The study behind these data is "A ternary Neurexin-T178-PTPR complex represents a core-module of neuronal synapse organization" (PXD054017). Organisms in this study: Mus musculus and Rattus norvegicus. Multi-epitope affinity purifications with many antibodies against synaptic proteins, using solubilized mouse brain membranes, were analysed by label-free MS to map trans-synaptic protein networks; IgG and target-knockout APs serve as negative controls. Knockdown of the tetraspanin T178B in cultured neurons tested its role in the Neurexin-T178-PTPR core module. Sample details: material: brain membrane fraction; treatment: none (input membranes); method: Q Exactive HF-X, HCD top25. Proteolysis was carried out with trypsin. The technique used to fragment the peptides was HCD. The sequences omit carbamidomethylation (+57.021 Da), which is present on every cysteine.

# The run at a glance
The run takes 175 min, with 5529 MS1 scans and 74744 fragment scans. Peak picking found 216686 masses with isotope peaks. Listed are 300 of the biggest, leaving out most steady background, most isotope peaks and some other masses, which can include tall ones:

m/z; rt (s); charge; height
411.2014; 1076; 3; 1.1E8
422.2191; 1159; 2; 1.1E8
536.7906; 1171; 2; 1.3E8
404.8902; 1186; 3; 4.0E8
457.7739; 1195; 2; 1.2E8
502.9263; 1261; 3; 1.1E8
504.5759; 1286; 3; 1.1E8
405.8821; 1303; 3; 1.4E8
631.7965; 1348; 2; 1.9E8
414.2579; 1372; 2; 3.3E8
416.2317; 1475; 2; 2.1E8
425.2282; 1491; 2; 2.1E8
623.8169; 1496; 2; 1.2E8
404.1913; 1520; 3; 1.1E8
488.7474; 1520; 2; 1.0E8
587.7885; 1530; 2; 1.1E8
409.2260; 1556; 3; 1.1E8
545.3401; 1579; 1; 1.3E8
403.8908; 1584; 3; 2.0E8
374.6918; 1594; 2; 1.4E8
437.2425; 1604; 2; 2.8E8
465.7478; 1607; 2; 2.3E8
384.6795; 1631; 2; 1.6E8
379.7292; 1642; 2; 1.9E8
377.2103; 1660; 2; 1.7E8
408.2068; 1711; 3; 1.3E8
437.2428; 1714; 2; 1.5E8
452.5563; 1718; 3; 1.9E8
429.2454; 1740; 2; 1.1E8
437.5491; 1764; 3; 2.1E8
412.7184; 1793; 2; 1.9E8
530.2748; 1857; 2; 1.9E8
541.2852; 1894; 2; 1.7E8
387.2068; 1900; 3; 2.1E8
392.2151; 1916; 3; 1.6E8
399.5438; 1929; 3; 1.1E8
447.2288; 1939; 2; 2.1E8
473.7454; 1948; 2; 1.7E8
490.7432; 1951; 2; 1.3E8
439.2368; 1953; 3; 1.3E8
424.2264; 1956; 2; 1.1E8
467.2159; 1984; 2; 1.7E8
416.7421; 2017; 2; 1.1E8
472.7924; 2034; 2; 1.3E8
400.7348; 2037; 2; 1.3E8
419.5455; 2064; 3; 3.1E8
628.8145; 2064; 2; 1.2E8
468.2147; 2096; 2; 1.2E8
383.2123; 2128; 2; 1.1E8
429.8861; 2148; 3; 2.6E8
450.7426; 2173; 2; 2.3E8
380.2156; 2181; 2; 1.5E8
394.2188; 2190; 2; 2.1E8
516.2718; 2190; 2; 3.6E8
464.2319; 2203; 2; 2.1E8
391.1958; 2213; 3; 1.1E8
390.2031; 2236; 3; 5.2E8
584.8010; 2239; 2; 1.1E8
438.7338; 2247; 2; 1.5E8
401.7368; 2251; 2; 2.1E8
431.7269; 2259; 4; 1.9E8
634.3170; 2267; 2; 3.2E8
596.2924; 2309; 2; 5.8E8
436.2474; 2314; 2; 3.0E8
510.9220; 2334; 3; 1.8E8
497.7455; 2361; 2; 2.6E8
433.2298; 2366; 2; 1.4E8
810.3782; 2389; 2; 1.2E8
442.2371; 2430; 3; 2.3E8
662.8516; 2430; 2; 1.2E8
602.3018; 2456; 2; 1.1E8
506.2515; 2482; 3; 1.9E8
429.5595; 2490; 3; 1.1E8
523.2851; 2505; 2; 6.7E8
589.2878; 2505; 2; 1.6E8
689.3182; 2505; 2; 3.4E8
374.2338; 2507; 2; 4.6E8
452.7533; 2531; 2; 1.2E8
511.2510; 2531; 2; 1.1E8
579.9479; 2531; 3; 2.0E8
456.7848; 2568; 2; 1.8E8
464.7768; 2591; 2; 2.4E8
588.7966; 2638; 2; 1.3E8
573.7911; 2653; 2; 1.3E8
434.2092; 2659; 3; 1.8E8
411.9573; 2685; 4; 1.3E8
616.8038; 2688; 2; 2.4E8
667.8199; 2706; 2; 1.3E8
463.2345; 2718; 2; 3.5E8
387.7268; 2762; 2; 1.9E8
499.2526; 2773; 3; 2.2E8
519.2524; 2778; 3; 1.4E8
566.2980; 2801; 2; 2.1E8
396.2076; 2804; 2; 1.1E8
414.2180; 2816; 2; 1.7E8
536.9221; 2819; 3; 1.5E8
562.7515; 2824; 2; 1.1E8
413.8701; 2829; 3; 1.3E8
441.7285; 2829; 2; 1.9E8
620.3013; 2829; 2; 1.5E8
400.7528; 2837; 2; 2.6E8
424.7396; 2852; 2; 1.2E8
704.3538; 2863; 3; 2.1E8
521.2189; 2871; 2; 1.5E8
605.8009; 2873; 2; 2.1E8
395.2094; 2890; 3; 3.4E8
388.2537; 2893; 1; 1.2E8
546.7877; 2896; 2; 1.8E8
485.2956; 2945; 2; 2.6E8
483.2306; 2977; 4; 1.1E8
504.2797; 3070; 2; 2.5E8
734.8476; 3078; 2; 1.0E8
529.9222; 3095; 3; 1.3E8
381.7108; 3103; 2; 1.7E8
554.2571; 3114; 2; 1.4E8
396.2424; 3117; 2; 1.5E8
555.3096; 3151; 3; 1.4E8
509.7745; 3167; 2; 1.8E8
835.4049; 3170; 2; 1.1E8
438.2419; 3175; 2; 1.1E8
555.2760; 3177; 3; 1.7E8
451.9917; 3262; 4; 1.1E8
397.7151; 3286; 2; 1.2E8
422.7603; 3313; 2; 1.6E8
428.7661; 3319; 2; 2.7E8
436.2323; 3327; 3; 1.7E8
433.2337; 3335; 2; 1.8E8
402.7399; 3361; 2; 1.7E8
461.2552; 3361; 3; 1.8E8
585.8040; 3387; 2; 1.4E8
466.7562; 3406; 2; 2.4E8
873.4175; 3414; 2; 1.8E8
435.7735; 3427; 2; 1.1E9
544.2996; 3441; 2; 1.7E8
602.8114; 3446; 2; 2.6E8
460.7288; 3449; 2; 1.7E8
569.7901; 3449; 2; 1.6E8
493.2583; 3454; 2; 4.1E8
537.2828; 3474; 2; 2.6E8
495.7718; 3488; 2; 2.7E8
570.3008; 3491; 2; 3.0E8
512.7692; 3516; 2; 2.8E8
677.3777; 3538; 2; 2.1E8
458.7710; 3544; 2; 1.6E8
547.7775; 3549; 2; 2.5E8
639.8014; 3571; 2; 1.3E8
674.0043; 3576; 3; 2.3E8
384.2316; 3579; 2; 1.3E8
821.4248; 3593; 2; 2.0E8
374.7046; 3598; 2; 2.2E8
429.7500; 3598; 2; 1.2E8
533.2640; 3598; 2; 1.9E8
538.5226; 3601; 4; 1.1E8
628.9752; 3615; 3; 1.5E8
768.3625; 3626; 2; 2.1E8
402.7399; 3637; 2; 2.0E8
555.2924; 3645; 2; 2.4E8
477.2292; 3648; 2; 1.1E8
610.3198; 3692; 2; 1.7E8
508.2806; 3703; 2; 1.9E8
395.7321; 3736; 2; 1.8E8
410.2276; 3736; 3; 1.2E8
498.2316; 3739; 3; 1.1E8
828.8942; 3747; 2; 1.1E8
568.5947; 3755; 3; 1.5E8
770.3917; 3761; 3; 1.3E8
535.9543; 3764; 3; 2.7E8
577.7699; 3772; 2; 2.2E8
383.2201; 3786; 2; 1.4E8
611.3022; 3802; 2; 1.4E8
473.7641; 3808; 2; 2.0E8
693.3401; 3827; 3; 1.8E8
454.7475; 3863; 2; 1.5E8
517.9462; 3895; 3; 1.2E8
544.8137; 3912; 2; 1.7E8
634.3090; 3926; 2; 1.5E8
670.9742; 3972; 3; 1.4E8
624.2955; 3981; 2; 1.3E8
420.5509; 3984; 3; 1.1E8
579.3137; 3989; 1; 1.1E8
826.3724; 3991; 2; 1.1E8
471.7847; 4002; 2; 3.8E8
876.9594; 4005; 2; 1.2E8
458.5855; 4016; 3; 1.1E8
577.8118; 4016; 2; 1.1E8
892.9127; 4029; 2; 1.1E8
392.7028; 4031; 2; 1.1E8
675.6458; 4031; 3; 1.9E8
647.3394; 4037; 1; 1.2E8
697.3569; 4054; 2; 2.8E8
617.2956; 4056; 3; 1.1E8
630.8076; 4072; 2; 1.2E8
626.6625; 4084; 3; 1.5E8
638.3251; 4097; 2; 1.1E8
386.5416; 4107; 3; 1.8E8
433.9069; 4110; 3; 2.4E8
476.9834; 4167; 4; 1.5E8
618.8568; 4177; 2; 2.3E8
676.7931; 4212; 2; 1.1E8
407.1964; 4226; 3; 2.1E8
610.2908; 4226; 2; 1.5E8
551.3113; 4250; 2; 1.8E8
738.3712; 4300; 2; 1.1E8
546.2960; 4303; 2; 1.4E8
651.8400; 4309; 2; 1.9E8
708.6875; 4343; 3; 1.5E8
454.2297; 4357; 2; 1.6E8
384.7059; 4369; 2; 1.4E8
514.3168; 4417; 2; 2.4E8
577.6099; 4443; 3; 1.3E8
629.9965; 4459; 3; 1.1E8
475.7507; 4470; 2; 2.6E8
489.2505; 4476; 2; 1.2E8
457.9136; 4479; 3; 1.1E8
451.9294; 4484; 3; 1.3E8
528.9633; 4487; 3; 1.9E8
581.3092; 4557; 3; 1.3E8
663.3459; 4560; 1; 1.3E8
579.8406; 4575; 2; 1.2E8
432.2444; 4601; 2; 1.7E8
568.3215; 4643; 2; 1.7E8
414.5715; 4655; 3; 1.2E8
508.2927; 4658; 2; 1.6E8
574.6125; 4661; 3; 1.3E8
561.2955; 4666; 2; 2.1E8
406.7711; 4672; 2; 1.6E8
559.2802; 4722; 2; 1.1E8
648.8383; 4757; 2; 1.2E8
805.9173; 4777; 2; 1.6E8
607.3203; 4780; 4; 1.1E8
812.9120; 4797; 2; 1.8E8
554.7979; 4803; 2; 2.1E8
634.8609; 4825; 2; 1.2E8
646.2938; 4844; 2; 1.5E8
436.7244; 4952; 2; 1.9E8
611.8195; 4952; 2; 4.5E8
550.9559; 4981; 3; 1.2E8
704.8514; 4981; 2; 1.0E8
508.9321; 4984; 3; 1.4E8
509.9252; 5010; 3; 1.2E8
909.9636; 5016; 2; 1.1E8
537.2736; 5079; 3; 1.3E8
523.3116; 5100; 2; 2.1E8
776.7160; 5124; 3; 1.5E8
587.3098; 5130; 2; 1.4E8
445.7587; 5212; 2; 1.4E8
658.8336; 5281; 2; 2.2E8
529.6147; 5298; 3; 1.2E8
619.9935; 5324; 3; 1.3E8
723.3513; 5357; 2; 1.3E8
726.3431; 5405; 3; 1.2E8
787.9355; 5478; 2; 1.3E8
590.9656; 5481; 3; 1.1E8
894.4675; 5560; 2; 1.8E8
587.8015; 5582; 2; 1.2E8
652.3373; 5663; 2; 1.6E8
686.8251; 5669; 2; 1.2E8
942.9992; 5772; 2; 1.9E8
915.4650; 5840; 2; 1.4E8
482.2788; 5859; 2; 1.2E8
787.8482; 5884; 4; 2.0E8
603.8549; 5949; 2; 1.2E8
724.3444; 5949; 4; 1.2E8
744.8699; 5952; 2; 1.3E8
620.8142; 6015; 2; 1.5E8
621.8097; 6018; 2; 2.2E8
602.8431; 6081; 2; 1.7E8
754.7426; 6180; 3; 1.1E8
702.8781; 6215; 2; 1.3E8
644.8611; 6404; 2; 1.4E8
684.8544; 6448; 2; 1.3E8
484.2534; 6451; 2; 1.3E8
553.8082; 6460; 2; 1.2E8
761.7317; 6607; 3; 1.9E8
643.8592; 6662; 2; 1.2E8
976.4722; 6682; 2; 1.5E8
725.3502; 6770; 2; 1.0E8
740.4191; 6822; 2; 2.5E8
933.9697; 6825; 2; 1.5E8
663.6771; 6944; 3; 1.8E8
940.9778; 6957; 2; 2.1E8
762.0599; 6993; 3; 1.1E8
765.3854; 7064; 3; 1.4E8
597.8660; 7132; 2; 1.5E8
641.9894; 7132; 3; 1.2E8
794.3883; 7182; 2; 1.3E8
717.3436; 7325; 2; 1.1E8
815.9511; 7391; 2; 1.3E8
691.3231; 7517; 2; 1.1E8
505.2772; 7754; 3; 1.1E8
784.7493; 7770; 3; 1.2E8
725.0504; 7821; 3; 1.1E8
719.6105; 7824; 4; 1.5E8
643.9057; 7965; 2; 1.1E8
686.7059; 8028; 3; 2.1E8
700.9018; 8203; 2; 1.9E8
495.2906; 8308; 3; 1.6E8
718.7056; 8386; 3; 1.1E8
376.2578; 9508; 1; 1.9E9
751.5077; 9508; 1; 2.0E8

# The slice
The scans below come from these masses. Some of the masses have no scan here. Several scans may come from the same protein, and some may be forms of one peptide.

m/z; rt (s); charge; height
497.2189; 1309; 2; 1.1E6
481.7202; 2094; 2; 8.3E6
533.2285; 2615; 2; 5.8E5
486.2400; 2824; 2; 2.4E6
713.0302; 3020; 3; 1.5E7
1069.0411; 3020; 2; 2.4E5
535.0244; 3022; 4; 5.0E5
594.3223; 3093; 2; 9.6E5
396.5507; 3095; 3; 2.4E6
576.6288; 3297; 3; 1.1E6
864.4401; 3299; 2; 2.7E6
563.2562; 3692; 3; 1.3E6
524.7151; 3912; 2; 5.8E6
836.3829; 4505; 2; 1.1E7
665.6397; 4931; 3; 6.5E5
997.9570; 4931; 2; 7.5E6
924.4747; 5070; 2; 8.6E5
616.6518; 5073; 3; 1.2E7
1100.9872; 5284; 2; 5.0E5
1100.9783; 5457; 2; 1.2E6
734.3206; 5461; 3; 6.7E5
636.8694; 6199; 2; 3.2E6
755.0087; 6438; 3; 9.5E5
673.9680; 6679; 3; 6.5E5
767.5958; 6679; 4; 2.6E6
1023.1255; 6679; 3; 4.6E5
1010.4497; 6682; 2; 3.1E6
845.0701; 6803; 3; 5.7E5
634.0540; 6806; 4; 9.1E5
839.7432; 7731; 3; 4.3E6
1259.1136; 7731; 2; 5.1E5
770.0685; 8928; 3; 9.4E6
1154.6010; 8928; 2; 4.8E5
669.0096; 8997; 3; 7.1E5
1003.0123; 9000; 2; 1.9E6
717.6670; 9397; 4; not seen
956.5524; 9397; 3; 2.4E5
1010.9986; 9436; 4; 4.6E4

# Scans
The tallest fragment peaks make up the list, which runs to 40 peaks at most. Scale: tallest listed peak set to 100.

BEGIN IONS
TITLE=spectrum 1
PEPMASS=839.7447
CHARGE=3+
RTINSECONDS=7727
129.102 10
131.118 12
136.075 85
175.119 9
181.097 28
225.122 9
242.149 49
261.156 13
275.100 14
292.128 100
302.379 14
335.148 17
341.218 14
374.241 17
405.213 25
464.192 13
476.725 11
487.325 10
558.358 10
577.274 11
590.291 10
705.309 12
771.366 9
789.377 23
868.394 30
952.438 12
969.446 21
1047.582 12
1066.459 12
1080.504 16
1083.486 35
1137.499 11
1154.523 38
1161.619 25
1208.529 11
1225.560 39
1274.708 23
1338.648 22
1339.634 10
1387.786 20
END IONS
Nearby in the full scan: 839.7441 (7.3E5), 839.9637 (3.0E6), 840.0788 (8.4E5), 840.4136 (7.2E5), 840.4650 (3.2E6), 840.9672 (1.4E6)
Best match: IQVTTDMYQVLAANTYQLECR (near certain)
Source protein: Adenylate cyclase type 5 (Adcy5, P84309)
Ions assigned:
136.075,imm Y
175.119,y(1)
225.122,b(2)-17
242.149,b(2)
335.148,y(2)
341.218,b(3)
464.192,y(3)
577.274,y(4)
771.366,b(7)-18
789.377,b(7)
868.394,y(6)
952.438,b(8)
969.446,y(7)
1066.459,y(8)-17
1080.504,b(9)
1083.486,y(8)
1137.499,y(9)-17
1154.523,y(9)
1208.529,y(10)-17
1225.560,y(10)
1338.648,y(11)
1339.634,y(11) M+1
Likely interfering peptide: YQILNNEVFAILNK (2+), giving y(2) 261.156, b(2) 292.128, y(3) 374.241, b(3) 405.213, y(4) 487.325, y(5) 558.358, y(9) 1047.582, y(10) 1161.619, y(11) 1274.708, y(12) 1387.786

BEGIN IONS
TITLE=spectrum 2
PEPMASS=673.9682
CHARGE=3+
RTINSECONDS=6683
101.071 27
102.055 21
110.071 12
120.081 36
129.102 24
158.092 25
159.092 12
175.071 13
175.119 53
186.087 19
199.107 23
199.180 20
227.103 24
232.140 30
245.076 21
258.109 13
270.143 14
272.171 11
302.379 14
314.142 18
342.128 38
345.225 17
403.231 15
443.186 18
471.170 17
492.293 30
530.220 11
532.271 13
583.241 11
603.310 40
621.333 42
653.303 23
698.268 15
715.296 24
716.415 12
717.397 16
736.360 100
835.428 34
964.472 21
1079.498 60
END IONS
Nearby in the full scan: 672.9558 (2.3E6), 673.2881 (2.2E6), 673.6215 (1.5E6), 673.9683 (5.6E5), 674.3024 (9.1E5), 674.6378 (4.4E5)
Best match: NAQESANPEDEVDEFLGR (near certain)
Source protein: Adenylate cyclase type 5 (Adcy5, P84309)
Ions assigned:
101.071,imm Q
102.055,imm E
120.081,imm F
158.092,a(2)
175.119,y(1)
186.087,b(2)
199.107,internal PE-28
227.103,internal PE
232.140,y(2)
245.076,internal ED
258.109,internal QE
314.142,b(3)
342.128,internal PED
345.225,y(3)
443.186,b(4)
471.170,internal PEDE
492.293,y(4)
530.220,b(5)
583.241,b(6)-18
621.333,y(5)
653.303,y(11)^2
698.268,b(7)-17
715.296,b(7)
736.360,y(6)
835.428,y(7)
964.472,y(8)
1079.498,y(9)

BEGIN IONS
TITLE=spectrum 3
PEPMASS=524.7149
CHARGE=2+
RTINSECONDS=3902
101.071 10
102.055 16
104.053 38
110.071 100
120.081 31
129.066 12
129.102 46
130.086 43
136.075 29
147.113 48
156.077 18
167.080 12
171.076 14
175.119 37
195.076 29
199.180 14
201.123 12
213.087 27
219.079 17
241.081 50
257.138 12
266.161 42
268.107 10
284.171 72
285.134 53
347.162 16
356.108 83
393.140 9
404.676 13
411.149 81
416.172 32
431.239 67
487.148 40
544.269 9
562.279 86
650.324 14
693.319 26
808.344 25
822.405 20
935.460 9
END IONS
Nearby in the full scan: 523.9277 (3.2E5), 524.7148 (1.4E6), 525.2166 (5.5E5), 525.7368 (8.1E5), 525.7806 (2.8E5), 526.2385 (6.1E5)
Best match: [-17.0265]-QEDMMFHK (near certain)
Source protein: Adenylate cyclase type 5 (Adcy5, P84309)
Ions assigned:
101.071,imm Q
102.055,imm E
104.053,imm M
110.071,imm H
120.081,imm F
129.102,y(1)-18
130.086,y(1)-17
147.113,y(1)
213.087,a(2)
241.081,b(2)
257.138,internal FH-28
266.161,y(2)-18
284.171,y(2)
285.134,internal FH
347.162,y(5)^2
356.108,b(3)
404.676,y(6)^2
416.172,internal MFH
431.239,y(3)
487.148,b(4)
544.269,y(4)-18
562.279,y(4)
693.319,y(5)
808.344,y(6)

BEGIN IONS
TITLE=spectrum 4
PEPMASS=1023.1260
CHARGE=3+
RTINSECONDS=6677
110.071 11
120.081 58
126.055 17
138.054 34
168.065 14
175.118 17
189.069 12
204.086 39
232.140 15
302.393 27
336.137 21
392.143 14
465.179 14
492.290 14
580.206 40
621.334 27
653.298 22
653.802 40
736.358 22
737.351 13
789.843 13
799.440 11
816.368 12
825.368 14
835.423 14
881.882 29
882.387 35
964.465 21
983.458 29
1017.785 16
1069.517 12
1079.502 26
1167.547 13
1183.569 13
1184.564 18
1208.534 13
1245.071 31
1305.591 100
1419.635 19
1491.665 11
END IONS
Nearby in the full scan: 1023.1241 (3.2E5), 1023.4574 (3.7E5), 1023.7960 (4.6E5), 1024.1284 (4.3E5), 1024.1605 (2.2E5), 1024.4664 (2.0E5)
Against scan 2, this peptide measures about 1047.47 Da heavier. The peaks in common include scan 2's y(2), y(4), y(5), y(6), y(7), y(8), y(9) and y(11)^2.
Best match: MGFEDPKDKNAQESANPEDEVDEFLGR (near certain)
Source protein: Adenylate cyclase type 5 (Adcy5, P84309)
Ions assigned:
120.081,imm F
175.118,y(1)
189.069,b(2)
232.140,y(2)
336.137,b(3)
392.143,internal FED
465.179,b(4)
492.290,y(4)
580.206,b(5)
621.334,y(5)
653.298,y(11)^2
736.358,y(6)
737.351,y(6) M+1
835.423,y(7)
881.882,b(16)^2
882.387,b(16)^2 M+1
964.465,y(8)
1079.502,y(9)
1208.534,y(10)
1305.591,y(11)
1419.635,y(12)

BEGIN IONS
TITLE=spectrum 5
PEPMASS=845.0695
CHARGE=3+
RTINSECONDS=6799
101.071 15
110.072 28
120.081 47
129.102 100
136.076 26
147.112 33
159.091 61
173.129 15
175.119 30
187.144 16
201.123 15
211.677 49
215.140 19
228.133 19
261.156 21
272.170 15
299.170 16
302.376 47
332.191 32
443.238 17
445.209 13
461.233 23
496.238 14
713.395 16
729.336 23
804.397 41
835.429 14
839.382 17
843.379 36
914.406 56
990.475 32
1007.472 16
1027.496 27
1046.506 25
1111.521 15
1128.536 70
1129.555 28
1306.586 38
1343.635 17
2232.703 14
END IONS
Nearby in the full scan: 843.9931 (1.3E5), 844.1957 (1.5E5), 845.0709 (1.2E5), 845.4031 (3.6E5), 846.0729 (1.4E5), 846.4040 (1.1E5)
Best match: KWQFDVWSNDVTLANHMEAGGK (near certain)
Source protein: Adenylate cyclase type 5 (Adcy5, P84309)
Ions assigned:
101.071,imm Q
110.072,imm H
120.081,imm F
129.102,y(1)-18
147.112,y(1)
159.091,imm W
173.129,internal VT-28
187.144,internal TL-28
201.123,internal VT
215.140,internal TL
261.156,y(3)
299.170,internal LAN
332.191,y(4)
443.238,b(3)
461.233,y(5)
729.336,y(7)
804.397,b(6)
839.382,precursor-17^3
843.379,y(8)
914.406,y(9)
990.475,b(7)
1027.496,y(10)
1111.521,y(11)-17
1128.536,y(11)
1129.555,y(11) M+1
1306.586,b(10)

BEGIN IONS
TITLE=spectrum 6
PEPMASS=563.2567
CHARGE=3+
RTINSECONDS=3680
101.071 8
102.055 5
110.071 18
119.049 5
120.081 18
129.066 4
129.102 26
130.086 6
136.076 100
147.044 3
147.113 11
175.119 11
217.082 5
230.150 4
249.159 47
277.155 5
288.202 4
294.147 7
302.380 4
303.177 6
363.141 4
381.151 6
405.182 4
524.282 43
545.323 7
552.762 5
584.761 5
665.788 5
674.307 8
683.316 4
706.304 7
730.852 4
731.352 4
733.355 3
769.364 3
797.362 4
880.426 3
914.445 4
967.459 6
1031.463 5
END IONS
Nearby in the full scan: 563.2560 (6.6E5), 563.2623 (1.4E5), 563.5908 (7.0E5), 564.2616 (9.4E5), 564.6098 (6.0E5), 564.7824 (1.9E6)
Best match: YINEHSFNNFQM[+15.9949]K (near certain)
Source protein: Adenylate cyclase type 5 (Adcy5, P84309)
Ions assigned:
101.071,imm Q
102.055,imm E
110.071,imm H
120.081,imm F
129.102,y(1)-18
130.086,y(1)-17
136.076,imm Y
147.113,y(1)
230.150,y(2)-64
249.159,a(2)
277.155,b(2)
294.147,y(2)
363.141,internal NEH-18
381.151,internal NEH
405.182,y(3)-17
552.762,y(9)-64^2
584.761,y(9)^2
674.307,y(11)-64^2
683.316,y(5)
706.304,y(11)^2
733.355,y(6)-64
797.362,y(6)
880.426,y(7)-64
967.459,y(8)-64
1031.463,y(8)

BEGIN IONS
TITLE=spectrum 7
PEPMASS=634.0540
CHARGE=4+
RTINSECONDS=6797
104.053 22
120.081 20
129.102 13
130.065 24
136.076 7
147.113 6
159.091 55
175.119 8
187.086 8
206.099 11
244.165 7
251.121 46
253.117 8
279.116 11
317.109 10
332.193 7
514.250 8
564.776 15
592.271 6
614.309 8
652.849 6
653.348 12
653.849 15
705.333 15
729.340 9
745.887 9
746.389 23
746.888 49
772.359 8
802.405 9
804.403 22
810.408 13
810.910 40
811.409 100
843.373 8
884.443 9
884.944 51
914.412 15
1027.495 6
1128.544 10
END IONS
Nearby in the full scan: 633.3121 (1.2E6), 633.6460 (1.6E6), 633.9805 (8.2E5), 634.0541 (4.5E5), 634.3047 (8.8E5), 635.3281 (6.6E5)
Same neutral mass as scan 5, in a different charge state and at about the same time. Recurring here: that scan's b(6), y(1), y(4), y(7), y(8), y(9), y(10) and y(11).
Best match: KWQFDVWSNDVTLANHMEAGGK (near certain)
Source protein: Adenylate cyclase type 5 (Adcy5, P84309)
Ions assigned:
104.053,imm M
120.081,imm F
129.102,y(1)-18
147.113,y(1)
159.091,imm W
317.109,internal SND
332.193,y(4)
514.250,y(10)^2
564.776,y(11)^2
592.271,y(6)
614.309,y(12)^2
705.333,b(5)
729.340,y(7)
772.359,y(15)^2
804.403,b(6)
843.373,y(8)
914.412,y(9)
1027.495,y(10)
1128.544,y(11)

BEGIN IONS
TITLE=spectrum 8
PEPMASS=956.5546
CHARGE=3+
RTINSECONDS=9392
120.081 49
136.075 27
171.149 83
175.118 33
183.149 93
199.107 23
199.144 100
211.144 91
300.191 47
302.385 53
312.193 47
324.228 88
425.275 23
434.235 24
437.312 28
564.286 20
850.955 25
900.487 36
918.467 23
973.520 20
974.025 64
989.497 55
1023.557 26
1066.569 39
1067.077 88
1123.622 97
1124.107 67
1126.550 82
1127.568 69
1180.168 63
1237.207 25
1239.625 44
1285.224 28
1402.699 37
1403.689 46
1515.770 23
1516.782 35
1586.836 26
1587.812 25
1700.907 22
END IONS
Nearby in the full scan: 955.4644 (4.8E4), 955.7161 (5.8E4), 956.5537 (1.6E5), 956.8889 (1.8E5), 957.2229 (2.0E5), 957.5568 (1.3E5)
Best match: VVTPIIISVFVLALYLHAQQVESTAR (near certain)
Source protein: Adenylate cyclase type 5 (Adcy5, P84309)
Ions assigned:
120.081,imm F
136.075,imm Y
171.149,a(2)
175.118,y(1)
199.144,b(2)
300.191,b(3)
312.193,internal TPI
324.228,internal PII
425.275,internal TPII
434.235,y(4)
437.312,internal PIII
918.467,y(8)
973.520,y(17)^2
989.497,y(9)
1066.569,y(19)^2
1067.077,y(19)^2 M+1
1126.550,y(10)
1127.568,y(10) M+1
1239.625,y(11)
1402.699,y(12)
1403.689,y(12) M+1
1515.770,y(13)
1516.782,y(13) M+1
1586.836,y(14)

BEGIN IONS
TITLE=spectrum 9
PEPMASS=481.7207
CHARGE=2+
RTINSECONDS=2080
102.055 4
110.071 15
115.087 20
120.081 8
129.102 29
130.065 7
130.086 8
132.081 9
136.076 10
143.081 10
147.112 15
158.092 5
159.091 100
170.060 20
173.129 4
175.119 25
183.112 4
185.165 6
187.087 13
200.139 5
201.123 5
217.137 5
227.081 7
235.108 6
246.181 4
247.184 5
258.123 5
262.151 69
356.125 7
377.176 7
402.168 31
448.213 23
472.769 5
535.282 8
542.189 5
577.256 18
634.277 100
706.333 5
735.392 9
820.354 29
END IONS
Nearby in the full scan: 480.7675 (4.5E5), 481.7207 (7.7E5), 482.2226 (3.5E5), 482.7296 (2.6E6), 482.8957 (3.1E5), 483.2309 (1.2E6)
Best match: AAWGEADSR (near certain)
Source protein: Adenylate cyclase type 5 (Adcy5, P84309)
Ions assigned:
102.055,imm E
115.087,a(2)
143.081,b(2)
158.092,y(1)-17
159.091,imm W
175.119,y(1)
258.123,internal AW
262.151,y(2)
377.176,y(3)
402.168,y(7)-17^2
448.213,y(4)
577.256,y(5)
634.277,y(6)
820.354,y(7)

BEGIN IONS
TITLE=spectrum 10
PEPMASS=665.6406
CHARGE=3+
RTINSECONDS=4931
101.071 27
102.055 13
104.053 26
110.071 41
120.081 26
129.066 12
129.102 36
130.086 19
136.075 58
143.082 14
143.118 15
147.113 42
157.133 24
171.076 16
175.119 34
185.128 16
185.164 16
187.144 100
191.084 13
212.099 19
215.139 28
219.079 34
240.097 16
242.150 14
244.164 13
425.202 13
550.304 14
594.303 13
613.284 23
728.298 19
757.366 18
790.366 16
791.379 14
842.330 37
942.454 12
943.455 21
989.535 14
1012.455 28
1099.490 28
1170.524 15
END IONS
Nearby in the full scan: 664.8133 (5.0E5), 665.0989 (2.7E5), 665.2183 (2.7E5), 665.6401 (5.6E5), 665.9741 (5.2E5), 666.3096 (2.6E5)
Best match: TIGSTYMAASGLNDSTYDK (near certain)
Source protein: Adenylate cyclase type 5 (Adcy5, P84309)
Ions assigned:
104.053,imm M
129.102,y(1)-18
130.086,y(1)-17
136.075,imm Y
143.082,internal AA
147.113,y(1)
187.144,a(2)
215.139,b(2)
244.164,a(3)
425.202,y(3)
613.284,y(5)
1012.455,y(9)
1099.490,y(10)
1170.524,y(11)

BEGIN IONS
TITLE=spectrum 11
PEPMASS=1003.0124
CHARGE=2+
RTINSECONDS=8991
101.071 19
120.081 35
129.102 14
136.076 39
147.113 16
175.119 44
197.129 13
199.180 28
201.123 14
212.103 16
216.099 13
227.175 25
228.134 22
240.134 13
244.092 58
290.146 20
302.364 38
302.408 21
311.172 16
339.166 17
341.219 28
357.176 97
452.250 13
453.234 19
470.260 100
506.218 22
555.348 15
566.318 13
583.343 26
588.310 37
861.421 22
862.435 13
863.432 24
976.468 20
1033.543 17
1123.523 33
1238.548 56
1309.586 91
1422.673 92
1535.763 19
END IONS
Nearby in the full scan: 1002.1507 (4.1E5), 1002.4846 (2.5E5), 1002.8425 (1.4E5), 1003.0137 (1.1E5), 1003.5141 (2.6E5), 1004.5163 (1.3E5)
Best match: LLNEIIADFDEIISEDR (near certain)
Source protein: Adenylate cyclase type 5 (Adcy5, P84309)
Ions assigned:
120.081,imm F
175.119,y(1)
199.180,a(2)
201.123,internal IS
216.099,internal NE-28
227.175,b(2)
228.134,internal LN
244.092,internal NE
290.146,y(2)
339.166,internal LNE-18
341.219,b(3)
357.176,internal LNE
452.250,b(4)-18
453.234,b(4)-17
470.260,b(4)
506.218,y(4)
555.348,a(5)
566.318,b(5)-17
583.343,b(5)
861.421,y(7)
862.435,y(7) M+1
1123.523,y(9)
1238.548,y(10)
1309.586,y(11)
1422.673,y(12)
1535.763,y(13)

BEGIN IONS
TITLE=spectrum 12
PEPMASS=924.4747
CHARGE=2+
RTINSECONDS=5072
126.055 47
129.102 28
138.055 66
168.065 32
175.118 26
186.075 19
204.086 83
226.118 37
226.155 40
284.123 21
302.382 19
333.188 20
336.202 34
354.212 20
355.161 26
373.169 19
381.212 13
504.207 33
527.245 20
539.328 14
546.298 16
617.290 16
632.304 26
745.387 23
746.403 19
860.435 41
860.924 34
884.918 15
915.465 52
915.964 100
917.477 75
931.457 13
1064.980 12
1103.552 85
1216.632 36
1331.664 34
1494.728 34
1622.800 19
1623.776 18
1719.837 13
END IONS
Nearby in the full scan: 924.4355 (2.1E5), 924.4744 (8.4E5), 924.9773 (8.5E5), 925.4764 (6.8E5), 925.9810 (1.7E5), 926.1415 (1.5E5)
Best match: KPQYDIWGNTVNVASR (near certain)
Source protein: Adenylate cyclase type 5 (Adcy5, P84309) (or a close relative)
Ions assigned:
175.118,y(1)
226.118,internal PQ
226.155,b(2)
333.188,y(3)
336.202,b(3)-18
354.212,b(3)
504.207,internal PQYD
546.298,y(5)
617.290,internal PQYDI
632.304,b(5)
745.387,b(6)
746.403,y(7)
915.465,precursor-18^2
915.964,precursor-17^2
917.477,y(9)
931.457,b(7)
1103.552,y(10)
1216.632,y(11)
1331.664,y(12)
1494.728,y(13)
1622.800,y(14)
1719.837,y(15)

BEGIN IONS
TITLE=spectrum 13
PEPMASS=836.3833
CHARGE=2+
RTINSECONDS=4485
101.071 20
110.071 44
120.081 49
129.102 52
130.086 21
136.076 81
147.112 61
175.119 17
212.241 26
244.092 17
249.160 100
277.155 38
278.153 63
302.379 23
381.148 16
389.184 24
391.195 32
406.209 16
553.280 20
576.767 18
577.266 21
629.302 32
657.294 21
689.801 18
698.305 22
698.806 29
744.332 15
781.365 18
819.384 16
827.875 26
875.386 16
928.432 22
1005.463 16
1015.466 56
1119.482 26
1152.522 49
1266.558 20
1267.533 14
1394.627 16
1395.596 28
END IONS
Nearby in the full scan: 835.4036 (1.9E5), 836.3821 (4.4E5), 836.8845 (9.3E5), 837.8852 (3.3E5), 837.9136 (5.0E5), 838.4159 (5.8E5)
Against scan 6, this peptide measures about 16.00 Da lighter. Recurring here: scan 6's b(2) and y(1). Shifted by that mass, divided by the ion's charge: scan 6's y(2) to 278.153, y(6) to 781.365, y(8) to 1015.466, y(9)^2 to 576.767, y(11)^2 to 698.305.
Best match: YINEHSFNNFQMK (near certain)
Source protein: Adenylate cyclase type 5 (Adcy5, P84309)
Ions assigned:
101.071,imm Q
110.071,imm H
120.081,imm F
129.102,y(1)-18
130.086,y(1)-17
136.076,imm Y
147.112,y(1)
244.092,internal NE
249.160,a(2)
277.155,b(2)
278.153,y(2)
381.148,internal NEH
389.184,y(3)-17
391.195,b(3)
406.209,y(3)
553.280,y(4)
576.767,y(9)^2
577.266,y(9)^2 M+1
629.302,a(5)
657.294,b(5)
689.801,y(11)-17^2
698.305,y(11)^2
698.806,y(11)^2 M+1
744.332,b(6)
781.365,y(6)
827.875,precursor-17^2
928.432,y(7)
1015.466,y(8)
1119.482,b(9)
1152.522,y(9)
1266.558,b(10)
1394.627,b(11)
1395.596,y(11)

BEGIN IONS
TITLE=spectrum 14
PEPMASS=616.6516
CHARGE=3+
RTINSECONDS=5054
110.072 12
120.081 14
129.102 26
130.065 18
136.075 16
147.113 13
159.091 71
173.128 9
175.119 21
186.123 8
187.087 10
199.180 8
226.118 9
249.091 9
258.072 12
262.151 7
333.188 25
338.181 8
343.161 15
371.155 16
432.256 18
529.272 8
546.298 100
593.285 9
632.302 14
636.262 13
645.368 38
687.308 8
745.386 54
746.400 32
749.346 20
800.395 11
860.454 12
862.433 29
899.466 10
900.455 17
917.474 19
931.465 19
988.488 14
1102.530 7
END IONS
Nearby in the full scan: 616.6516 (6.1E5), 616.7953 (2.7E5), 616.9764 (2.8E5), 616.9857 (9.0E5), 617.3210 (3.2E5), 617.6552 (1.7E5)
Same neutral mass as scan 12, in a different charge state and at about the same time. The peaks in common include scan 12's b(5), b(6), b(7), y(1), y(3), y(5) and y(9).
Best match: KPQYDIWGNTVNVASR (near certain)
Source protein: Adenylate cyclase type 5 (Adcy5, P84309) (or a close relative)
Ions assigned:
136.075,imm Y
159.091,imm W
175.119,y(1)
226.118,internal PQ
262.151,y(2)
333.188,y(3)
432.256,y(4)
529.272,y(5)-17
546.298,y(5)
593.285,b(10)-18^2
632.302,b(5)
645.368,y(6)
745.386,b(6)
746.400,b(6) M+1
860.454,y(8)
899.466,y(9)-18
900.455,y(9)-17
917.474,y(9)
931.465,b(7)
988.488,b(8)
1102.530,b(9)

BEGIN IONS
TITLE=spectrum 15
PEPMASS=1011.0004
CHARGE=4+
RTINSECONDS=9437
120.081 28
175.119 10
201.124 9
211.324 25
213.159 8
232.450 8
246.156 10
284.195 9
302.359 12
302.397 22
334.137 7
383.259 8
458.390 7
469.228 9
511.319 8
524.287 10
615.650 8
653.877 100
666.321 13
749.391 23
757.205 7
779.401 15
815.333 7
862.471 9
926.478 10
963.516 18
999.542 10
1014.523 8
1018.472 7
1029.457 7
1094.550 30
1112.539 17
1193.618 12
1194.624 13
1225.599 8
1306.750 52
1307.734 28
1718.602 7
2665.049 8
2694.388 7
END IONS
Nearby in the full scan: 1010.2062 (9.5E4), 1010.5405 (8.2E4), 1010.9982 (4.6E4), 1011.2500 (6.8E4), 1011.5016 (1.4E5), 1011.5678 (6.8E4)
Best match: HDNVSILFADIEGFTSLASQCTAQELVMTLNELFAR (very likely)
Source protein: Adenylate cyclase type 5 (Adcy5, P84309) (or a close relative)
Ions assigned:
120.081,imm F
175.119,y(1)
201.124,internal SI
213.159,internal LV
246.156,y(2)
334.137,internal FAD
653.877,y(11)^2
666.321,b(6)
749.391,y(6)
779.401,b(7)
862.471,y(7)
926.478,b(8)
963.516,y(8)
1094.550,y(9)
1112.539,b(10)
1193.618,y(10)
1194.624,y(10) M+1
1225.599,b(11)
1306.750,y(11)
1307.734,y(11) M+1

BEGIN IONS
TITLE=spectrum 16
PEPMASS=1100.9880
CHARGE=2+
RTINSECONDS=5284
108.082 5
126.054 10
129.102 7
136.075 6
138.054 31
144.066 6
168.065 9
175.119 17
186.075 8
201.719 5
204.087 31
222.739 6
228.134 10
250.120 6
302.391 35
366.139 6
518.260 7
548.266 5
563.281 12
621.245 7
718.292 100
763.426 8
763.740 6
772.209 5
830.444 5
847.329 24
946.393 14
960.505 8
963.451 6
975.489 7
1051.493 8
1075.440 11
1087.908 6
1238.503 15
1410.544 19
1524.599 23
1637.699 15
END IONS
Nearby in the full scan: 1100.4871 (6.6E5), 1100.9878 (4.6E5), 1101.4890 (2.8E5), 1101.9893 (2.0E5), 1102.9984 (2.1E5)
Best match: ATLNYLNGDYEVEPGCGGDR as its M+1 isotope (near certain)
Source protein: Adenylate cyclase type 5 (Adcy5, P84309)
Ions assigned:
136.075,imm Y
175.119,y(1)
228.134,internal LN
563.281,b(5)
621.245,y(6)
718.292,y(7)
847.329,y(8)
946.393,y(9)
1075.440,y(10)
1238.503,y(11)
1410.544,y(13)
1524.599,y(14)
1637.699,y(15)

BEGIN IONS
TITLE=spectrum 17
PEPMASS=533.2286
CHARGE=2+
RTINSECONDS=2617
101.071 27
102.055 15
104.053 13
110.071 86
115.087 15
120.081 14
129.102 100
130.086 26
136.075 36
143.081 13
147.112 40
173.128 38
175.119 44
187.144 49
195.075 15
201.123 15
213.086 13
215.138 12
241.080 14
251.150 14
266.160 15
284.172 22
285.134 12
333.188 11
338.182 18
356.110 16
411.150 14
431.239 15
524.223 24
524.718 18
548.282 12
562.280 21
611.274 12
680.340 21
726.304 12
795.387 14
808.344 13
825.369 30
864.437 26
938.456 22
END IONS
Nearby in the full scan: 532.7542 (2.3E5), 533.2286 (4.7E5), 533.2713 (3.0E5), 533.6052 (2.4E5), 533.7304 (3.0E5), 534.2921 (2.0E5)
Against scan 3, this peptide measures about 17.03 Da heavier. Recurring here: that scan's y(1), y(2), y(3), y(4) and y(6).
Best match: QEDMMFHK (near certain)
Source protein: Adenylate cyclase type 5 (Adcy5, P84309)
Ions assigned:
101.071,a(1)
102.055,imm E
104.053,imm M
110.071,imm H
120.081,imm F
129.102,y(1)-18
130.086,y(1)-17
147.112,y(1)
241.080,b(2)-17
266.160,y(2)-18
284.172,y(2)
356.110,b(3)-17
431.239,y(3)
524.223,precursor-18^2
524.718,precursor-17^2
562.280,y(4)
808.344,y(6)

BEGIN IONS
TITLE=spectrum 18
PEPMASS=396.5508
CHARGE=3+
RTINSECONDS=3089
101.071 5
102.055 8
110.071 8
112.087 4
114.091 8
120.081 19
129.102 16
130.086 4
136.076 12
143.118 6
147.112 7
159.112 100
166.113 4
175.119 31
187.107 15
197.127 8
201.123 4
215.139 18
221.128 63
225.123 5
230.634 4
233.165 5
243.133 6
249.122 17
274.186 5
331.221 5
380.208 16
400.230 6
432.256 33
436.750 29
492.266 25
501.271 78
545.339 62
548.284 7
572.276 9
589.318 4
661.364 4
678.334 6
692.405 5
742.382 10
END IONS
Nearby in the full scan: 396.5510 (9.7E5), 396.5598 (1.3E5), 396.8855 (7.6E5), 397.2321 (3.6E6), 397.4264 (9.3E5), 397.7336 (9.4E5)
Best match: SVELGLEERR (near certain)
Source protein: Adenylate cyclase type 5 (Adcy5, P84309)
Ions assigned:
102.055,imm E
112.087,imm R-17
159.112,a(2)
166.113,y(2)^2
175.119,y(1)
187.107,b(2)
215.139,internal EL-28
225.123,internal EL-18
230.634,y(3)^2
243.133,internal EL
331.221,y(2)
380.208,y(6)^2
436.750,y(7)^2
492.266,y(8)-18^2
501.271,y(8)^2
572.276,y(4)-17
742.382,y(6)-17

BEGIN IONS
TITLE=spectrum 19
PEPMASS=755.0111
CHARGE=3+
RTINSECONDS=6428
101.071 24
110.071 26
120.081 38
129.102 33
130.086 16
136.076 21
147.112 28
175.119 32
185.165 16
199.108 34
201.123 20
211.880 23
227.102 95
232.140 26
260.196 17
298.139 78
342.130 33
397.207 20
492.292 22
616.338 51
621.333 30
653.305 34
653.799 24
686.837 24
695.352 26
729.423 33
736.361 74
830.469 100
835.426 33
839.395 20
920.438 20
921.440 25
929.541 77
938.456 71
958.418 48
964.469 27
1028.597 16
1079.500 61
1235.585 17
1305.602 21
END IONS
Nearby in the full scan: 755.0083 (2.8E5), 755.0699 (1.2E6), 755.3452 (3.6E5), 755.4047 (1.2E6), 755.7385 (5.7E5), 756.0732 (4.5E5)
Relative to scan 2, the neutral mass is about 243.13 Da heavier. Shared peaks include scan 2's y(2), y(4), y(5), y(6), y(7), y(8), y(9) and y(11)^2. Shifted by that mass: that scan's b(7) to 958.418 (b(9) here).
Best match: DKNAQESANPEDEVDEFLGR (very likely)
Source protein: Adenylate cyclase type 5 (Adcy5, P84309)
Ions assigned:
101.071,imm Q
120.081,imm F
175.119,y(1)
227.102,b(2)-17
232.140,y(2)
342.130,internal PED
492.292,y(4)
621.333,y(5)
653.305,y(11)^2
653.799,y(11)^2 M+1
736.361,y(6)
835.426,y(7)
958.418,b(9)
964.469,y(8)
1079.500,y(9)
1305.602,y(11)
Likely interfering peptide: VLNGPDGEGVPEAVVTLNNQIK (3+), giving y(1) 147.112, y(2) 260.196, y(5) 616.338, y(6) 729.423, y(7) 830.469, b(9) 839.395, y(8) 929.541, b(10) 938.456, y(9) 1028.597, b(13) 1235.585

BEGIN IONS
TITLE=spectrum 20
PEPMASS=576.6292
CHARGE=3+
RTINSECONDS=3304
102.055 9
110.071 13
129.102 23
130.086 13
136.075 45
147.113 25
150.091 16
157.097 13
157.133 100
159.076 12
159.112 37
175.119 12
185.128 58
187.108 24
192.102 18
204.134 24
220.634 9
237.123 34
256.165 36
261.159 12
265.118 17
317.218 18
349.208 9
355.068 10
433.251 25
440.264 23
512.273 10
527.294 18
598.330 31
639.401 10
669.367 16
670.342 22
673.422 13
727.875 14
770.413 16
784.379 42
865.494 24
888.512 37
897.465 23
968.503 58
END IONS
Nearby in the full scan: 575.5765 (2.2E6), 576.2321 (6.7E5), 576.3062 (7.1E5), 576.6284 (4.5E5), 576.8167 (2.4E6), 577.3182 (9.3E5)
Best match: SVSPPGYAAQTAASPAPR (very likely)
Source protein: Adenylate cyclase type 5 (Adcy5, P84309)
Ions assigned:
136.075,imm Y
159.112,a(2)
175.119,y(1)
187.108,b(2)
220.634,y(4)^2
440.264,y(4)
527.294,y(5)
598.330,y(6)
669.367,y(7)
727.875,y(15)^2
770.413,y(8)

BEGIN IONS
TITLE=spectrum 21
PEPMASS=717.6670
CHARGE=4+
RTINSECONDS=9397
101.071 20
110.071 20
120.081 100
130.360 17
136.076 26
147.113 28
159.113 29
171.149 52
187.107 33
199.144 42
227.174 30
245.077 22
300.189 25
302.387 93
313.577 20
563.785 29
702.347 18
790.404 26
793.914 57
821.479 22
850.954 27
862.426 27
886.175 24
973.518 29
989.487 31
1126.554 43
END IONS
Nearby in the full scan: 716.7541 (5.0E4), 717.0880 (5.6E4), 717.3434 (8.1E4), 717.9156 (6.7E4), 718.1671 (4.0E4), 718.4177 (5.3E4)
Same neutral mass as scan 8, in a different charge state and at about the same time. Recurring here: that scan's b(2), b(3), y(9), y(10) and y(17)^2.
Best match: VVTPIIISVFVLALYLHAQQVESTAR (very likely)
Source protein: Adenylate cyclase type 5 (Adcy5, P84309)
Ions assigned:
101.071,imm Q
110.071,imm H
120.081,imm F
136.076,imm Y
159.113,internal SV-28
171.149,a(2)
187.107,internal SV
199.144,b(2)
227.174,internal II
300.189,b(3)
563.785,y(10)^2
790.404,y(7)
793.914,y(14)^2
973.518,y(17)^2
989.487,y(9)
1126.554,y(10)

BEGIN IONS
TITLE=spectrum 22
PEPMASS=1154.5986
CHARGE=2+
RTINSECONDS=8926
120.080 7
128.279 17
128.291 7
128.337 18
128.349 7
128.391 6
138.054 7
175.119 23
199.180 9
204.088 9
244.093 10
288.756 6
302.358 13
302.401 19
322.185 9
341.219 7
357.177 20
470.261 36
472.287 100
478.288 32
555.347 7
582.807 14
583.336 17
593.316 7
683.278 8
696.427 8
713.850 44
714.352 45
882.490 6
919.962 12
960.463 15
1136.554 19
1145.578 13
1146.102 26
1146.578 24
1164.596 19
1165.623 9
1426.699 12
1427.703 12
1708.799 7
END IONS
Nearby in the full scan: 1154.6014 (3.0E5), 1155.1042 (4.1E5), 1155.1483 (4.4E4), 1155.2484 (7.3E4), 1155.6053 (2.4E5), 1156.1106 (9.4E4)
Against scan 11, this peptide measures about 303.17 Da heavier. The peaks in common include scan 11's b(3), b(4), b(5) and y(1). Moved by the same mass: that scan's y(2) to 593.316 (y(4) here), y(7) to 1164.596 (y(9) here), y(9) to 1426.699 (y(11) here).
Best match: LLNEIIADFDEIISEDRFR (near certain)
Source protein: Adenylate cyclase type 5 (Adcy5, P84309)
Ions assigned:
120.080,imm F
175.119,y(1)
199.180,a(2)
244.093,internal NE
322.185,y(2)
341.219,b(3)
357.177,internal LNE
470.261,b(4)
478.288,y(3)
555.347,a(5)
582.807,y(9)^2
583.336,b(5)
593.316,y(4)
696.427,b(6)
713.850,y(11)^2
714.352,y(11)^2 M+1
882.490,b(8)
919.962,y(15)^2
1145.578,precursor-18^2
1146.102,precursor-17^2
1146.578,y(9)-18
1164.596,y(9)
1426.699,y(11)
1427.703,y(11) M+1
1708.799,y(14)-17

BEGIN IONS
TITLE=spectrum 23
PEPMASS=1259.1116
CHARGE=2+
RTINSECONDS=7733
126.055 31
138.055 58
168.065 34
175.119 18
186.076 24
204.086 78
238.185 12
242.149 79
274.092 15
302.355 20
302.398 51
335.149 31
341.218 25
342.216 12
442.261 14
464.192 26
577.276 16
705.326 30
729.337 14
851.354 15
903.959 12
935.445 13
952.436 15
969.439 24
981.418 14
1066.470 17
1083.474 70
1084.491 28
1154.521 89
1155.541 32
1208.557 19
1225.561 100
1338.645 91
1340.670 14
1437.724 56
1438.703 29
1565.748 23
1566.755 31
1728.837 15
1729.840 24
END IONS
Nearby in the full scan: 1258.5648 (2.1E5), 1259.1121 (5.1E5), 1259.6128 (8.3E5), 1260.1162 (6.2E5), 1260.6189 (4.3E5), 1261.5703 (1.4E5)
Same neutral mass as scan 1, in a different charge state and at about the same time. Recurring here: scan 1's y(2), y(3), y(4), y(7), y(8), y(9), y(10) and y(11).
Best match: IQVTTDMYQVLAANTYQLECR (near certain)
Source protein: Adenylate cyclase type 5 (Adcy5, P84309)
Ions assigned:
175.119,y(1)
242.149,b(2)
335.149,y(2)
341.218,b(3)
342.216,b(3) M+1
442.261,b(4)
464.192,y(3)
577.276,y(4)
705.326,y(5)
952.436,b(8)
969.439,y(7)
1066.470,y(8)-17
1083.474,y(8)
1084.491,y(8) M+1
1154.521,y(9)
1155.541,y(9) M+1
1225.561,y(10)
1338.645,y(11)
1437.724,y(12)
1438.703,y(12) M+1
1565.748,y(13)
1566.755,y(13) M+1
1728.837,y(14)
1729.840,y(14) M+1

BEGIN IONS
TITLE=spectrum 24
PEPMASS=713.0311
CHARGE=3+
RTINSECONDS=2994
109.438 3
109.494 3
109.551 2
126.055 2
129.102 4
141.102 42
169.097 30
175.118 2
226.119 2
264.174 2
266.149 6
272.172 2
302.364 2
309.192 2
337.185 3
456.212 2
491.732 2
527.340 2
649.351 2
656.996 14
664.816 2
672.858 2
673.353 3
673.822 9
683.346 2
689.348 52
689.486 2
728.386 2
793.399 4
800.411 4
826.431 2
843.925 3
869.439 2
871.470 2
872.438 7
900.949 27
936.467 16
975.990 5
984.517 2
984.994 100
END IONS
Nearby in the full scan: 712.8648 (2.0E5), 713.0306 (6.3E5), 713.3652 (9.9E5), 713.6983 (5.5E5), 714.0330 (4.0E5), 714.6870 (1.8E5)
Best match: APPAGGSGSSAAAAAAAGGTEVRPR (near certain)
Source protein: Adenylate cyclase type 5 (Adcy5, P84309)
Ions assigned:
141.102,a(2)
169.097,b(2)
175.118,y(1)
226.119,internal PAG
264.174,y(4)^2
266.149,b(3)
272.172,y(2)
309.192,a(4)
337.185,b(4)
527.340,y(4)
649.351,y(14)^2
656.996,y(23)^3
689.348,y(24)^3
728.386,y(16)^2
800.411,y(18)^2
843.925,y(19)^2
871.470,y(8)
872.438,y(20)^2
900.949,y(21)^2
936.467,y(22)^2
975.990,y(23)-18^2
984.994,y(23)^2

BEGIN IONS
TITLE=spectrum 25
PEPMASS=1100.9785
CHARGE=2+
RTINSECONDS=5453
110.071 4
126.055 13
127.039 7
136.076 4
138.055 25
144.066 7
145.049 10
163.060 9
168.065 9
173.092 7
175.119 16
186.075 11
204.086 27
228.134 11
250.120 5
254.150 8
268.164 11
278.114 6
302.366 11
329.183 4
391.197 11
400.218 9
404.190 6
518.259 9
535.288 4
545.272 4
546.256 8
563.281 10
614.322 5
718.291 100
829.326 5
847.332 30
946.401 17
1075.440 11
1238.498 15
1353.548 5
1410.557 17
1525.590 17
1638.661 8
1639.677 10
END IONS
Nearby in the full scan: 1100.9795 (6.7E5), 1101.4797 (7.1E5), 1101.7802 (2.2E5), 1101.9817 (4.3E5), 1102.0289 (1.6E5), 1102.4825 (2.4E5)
Best match: ATLNYLN[+0.9840]GDYEVEPGCGGDR (near certain)
Source protein: Adenylate cyclase type 5 (Adcy5, P84309)
Ions assigned:
136.076,imm Y
173.092,b(2)
175.119,y(1)
228.134,internal LN
250.120,internal NY-28
268.164,b(3)-18
278.114,internal NY
329.183,internal TLN
391.197,internal LNY
400.218,b(4)
404.190,y(4)
535.288,a(5)
545.272,b(5)-18
546.256,b(5)-17
563.281,b(5)
718.291,y(7)
829.326,y(8)-18
847.332,y(8)
946.401,y(9)
1075.440,y(10)
1238.498,y(11)
1353.548,y(12)
1410.557,y(13)
1525.590,y(14)
1638.661,y(15)
1639.677,y(15) M+1

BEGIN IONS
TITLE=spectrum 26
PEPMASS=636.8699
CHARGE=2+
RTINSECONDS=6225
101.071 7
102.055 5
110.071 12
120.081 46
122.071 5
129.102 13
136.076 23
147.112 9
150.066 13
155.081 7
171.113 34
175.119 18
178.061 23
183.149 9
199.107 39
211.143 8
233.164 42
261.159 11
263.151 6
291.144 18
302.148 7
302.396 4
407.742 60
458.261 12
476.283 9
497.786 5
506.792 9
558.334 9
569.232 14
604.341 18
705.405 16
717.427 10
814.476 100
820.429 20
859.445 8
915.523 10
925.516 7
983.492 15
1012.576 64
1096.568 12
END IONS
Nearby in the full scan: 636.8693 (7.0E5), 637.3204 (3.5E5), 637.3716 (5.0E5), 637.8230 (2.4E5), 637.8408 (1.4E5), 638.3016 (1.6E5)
Best match: LFPTPLQTLSR (near certain)
Source protein: Adenylate cyclase type 5 (Adcy5, P84309)
Ions assigned:
101.071,imm Q
120.081,imm F
171.113,internal PT-28
175.119,y(1)
183.149,internal PL-28
199.107,internal PT
211.143,internal PL
233.164,a(2)
261.159,b(2)
407.742,y(7)^2
458.261,y(8)^2
476.283,y(4)
497.786,y(9)-18^2
506.792,y(9)^2
604.341,y(5)
717.427,y(6)
814.476,y(7)
915.523,y(8)
1012.576,y(9)

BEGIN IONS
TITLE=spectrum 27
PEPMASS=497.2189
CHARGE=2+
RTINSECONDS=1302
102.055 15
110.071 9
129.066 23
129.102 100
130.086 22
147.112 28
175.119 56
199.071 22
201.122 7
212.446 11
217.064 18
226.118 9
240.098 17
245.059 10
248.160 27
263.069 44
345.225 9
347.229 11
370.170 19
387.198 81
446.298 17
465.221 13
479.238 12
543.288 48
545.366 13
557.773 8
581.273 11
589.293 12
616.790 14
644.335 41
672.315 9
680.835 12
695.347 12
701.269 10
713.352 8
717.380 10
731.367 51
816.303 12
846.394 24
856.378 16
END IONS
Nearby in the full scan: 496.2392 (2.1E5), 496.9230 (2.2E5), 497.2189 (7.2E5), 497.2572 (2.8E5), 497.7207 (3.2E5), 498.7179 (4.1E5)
Best match: M[+15.9949]DSTGVPDR (near certain)
Source protein: Adenylate cyclase type 5 (Adcy5, P84309) (or a close relative)
Ions assigned:
175.119,y(1)
199.071,b(2)-64
245.059,b(2)-18
263.069,b(2)
370.170,y(3)-17
387.198,y(3)
465.221,precursor-64^2
543.288,y(5)
644.335,y(6)
713.352,y(7)-18
731.367,y(7)
846.394,y(8)

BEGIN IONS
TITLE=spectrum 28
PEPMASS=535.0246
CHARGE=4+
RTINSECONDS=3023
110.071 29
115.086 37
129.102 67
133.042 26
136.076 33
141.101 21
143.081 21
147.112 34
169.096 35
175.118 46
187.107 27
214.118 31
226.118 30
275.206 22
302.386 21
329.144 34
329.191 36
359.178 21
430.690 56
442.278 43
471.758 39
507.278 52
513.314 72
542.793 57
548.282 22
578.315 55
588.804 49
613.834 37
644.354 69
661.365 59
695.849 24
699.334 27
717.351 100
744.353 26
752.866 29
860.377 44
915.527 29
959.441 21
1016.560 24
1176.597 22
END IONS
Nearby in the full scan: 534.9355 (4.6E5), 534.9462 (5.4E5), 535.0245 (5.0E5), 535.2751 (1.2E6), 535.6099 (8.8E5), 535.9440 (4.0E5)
Best match: APPAGGSGSSAAAAAAAGGTEVRPR (very likely)
Source protein: Adenylate cyclase type 5 (Adcy5, P84309)
Ions assigned:
141.101,a(2)
169.096,b(2)
175.118,y(1)
214.118,internal AAA
226.118,internal PAG
471.758,y(9)^2
507.278,y(10)^2
542.793,y(11)^2
578.315,y(12)^2
613.834,y(13)^2

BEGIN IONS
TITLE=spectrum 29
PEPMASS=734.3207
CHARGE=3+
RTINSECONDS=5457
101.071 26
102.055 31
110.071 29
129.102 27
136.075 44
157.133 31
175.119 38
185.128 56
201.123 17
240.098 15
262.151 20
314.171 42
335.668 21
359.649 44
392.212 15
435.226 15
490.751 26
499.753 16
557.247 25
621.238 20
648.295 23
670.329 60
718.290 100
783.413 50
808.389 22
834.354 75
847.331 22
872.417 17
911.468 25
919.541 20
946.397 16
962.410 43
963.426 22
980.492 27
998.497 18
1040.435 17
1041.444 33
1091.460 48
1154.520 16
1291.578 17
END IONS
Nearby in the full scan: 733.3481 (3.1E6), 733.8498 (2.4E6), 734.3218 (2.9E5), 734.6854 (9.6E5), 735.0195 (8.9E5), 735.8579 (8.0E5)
Same neutral mass as scan 25, at another charge and at about the same time. Shared peaks include that scan's y(1), y(7), y(8) and y(9).
Best match: ATLNYLN[+0.9840]GDYEVEPGCGGDR (likely) / ATLN[+0.9840]YLNGDYEVEPGCGGDR (long shot)
The site of the modification is ambiguous.
Source protein: Adenylate cyclase type 5 (Adcy5, P84309)
Ions assigned under the best match:
102.055,imm E
136.075,imm Y
175.119,y(1)
359.649,y(7)^2
621.238,y(6)
718.290,y(7)
847.331,y(8)
946.397,y(9)

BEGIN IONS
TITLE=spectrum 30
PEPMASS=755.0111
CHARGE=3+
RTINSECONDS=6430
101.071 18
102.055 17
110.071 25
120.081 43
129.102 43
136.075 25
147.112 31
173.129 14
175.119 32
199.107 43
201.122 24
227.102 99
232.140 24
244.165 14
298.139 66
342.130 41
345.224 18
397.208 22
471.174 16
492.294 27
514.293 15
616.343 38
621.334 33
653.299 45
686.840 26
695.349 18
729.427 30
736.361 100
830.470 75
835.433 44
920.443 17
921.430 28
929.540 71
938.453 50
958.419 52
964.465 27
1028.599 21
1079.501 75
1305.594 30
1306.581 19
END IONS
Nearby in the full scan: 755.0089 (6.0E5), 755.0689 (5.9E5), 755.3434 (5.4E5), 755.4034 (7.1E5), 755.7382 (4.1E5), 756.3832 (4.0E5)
The same precursor as scan 19 and at about the same time. The peaks in common include scan 19's y(4), y(5), y(6), y(7), y(8), y(9), y(11) and y(11)^2.
Best match: DKNAQESANPEDEVDEFLGR (near certain)
Source protein: Adenylate cyclase type 5 (Adcy5, P84309)
Ions assigned:
101.071,imm Q
102.055,imm E
120.081,imm F
175.119,y(1)
227.102,b(2)-17
232.140,y(2)
342.130,internal PED
345.224,y(3)
471.174,internal PEDE
492.294,y(4)
621.334,y(5)
653.299,y(11)^2
736.361,y(6)
835.433,y(7)
958.419,b(9)
964.465,y(8)
1079.501,y(9)
1305.594,y(11)
1306.581,y(11) M+1
Likely interfering peptide: VLNGPDGEGVPEAVVTLNNQIK (3+), giving y(1) 147.112, y(5) 616.343, y(6) 729.427, y(7) 830.470, y(8) 929.540, b(10) 938.453, y(9) 1028.599

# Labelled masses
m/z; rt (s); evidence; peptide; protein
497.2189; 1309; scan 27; M[+15.9949]DSTGVPDR; Adcy5 (or a close relative)
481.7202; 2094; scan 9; AAWGEADSR; Adcy5
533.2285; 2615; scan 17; QEDMMFHK; Adcy5
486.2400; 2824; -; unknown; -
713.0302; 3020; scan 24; APPAGGSGSSAAAAAAAGGTEVRPR; Adcy5
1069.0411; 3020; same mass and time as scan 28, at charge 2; APPAGGSGSSAAAAAAAGGTEVRPR; Adcy5
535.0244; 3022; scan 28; APPAGGSGSSAAAAAAAGGTEVRPR; Adcy5
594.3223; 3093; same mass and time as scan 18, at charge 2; SVELGLEERR; Adcy5
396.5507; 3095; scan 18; SVELGLEERR; Adcy5
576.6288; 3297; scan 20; SVSPPGYAAQTAASPAPR; Adcy5
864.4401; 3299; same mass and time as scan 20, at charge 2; SVSPPGYAAQTAASPAPR; Adcy5
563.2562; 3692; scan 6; YINEHSFNNFQM[+15.9949]K; Adcy5
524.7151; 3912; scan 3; [-17.0265]-QEDMMFHK; Adcy5
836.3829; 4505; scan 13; YINEHSFNNFQMK; Adcy5
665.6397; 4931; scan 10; TIGSTYMAASGLNDSTYDK; Adcy5
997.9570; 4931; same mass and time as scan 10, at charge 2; TIGSTYMAASGLNDSTYDK; Adcy5
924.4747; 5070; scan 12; KPQYDIWGNTVNVASR; Adcy5 (or a close relative)
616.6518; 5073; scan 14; KPQYDIWGNTVNVASR; Adcy5 (or a close relative)
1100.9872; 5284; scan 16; ATLNYLNGDYEVEPGCGGDR as its M+1 isotope; Adcy5
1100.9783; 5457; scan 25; ATLNYLN[+0.9840]GDYEVEPGCGGDR; Adcy5
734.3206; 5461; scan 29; ATLNYLN[+0.9840]GDYEVEPGCGGDR (site uncertain); Adcy5
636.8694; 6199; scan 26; LFPTPLQTLSR; Adcy5
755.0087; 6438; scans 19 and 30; DKNAQESANPEDEVDEFLGR; Adcy5
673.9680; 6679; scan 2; NAQESANPEDEVDEFLGR; Adcy5
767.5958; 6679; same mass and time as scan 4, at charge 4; MGFEDPKDKNAQESANPEDEVDEFLGR; Adcy5
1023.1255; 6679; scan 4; MGFEDPKDKNAQESANPEDEVDEFLGR; Adcy5
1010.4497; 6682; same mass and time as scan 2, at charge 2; NAQESANPEDEVDEFLGR; Adcy5
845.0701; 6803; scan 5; KWQFDVWSNDVTLANHMEAGGK; Adcy5
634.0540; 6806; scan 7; KWQFDVWSNDVTLANHMEAGGK; Adcy5
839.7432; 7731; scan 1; IQVTTDMYQVLAANTYQLECR; Adcy5
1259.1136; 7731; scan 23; IQVTTDMYQVLAANTYQLECR; Adcy5
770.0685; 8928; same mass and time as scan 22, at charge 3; LLNEIIADFDEIISEDRFR; Adcy5
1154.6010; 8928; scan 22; LLNEIIADFDEIISEDRFR; Adcy5
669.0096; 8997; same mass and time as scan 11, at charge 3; LLNEIIADFDEIISEDR; Adcy5
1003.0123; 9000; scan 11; LLNEIIADFDEIISEDR; Adcy5
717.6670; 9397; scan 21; VVTPIIISVFVLALYLHAQQVESTAR; Adcy5
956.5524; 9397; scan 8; VVTPIIISVFVLALYLHAQQVESTAR; Adcy5
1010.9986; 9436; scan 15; HDNVSILFADIEGFTSLASQCTAQELVMTLNELFAR; Adcy5 (or a close relative)

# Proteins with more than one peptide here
- Scans 1, 2, 3, 4, 5, 6, 7, 8, 9, 10, 11, 12, 13, 14, 15, 16, 17, 18, 19, 20, 21, 22, 23, 24, 25, 26, 27, 28, 29 and 30: 20 peptides of Adenylate cyclase type 5 (Adcy5, P84309). These scans cover residues 6-23, 30-38, 131-165, 453-460, 466-501, 580-601, 610-629, 697-723, 816-826, 989-1014, 1100-1118, 1125-1143, 1165-1177 and 1194-1239 of its 1262 residues. 3 of the peptides could also come from a close relative.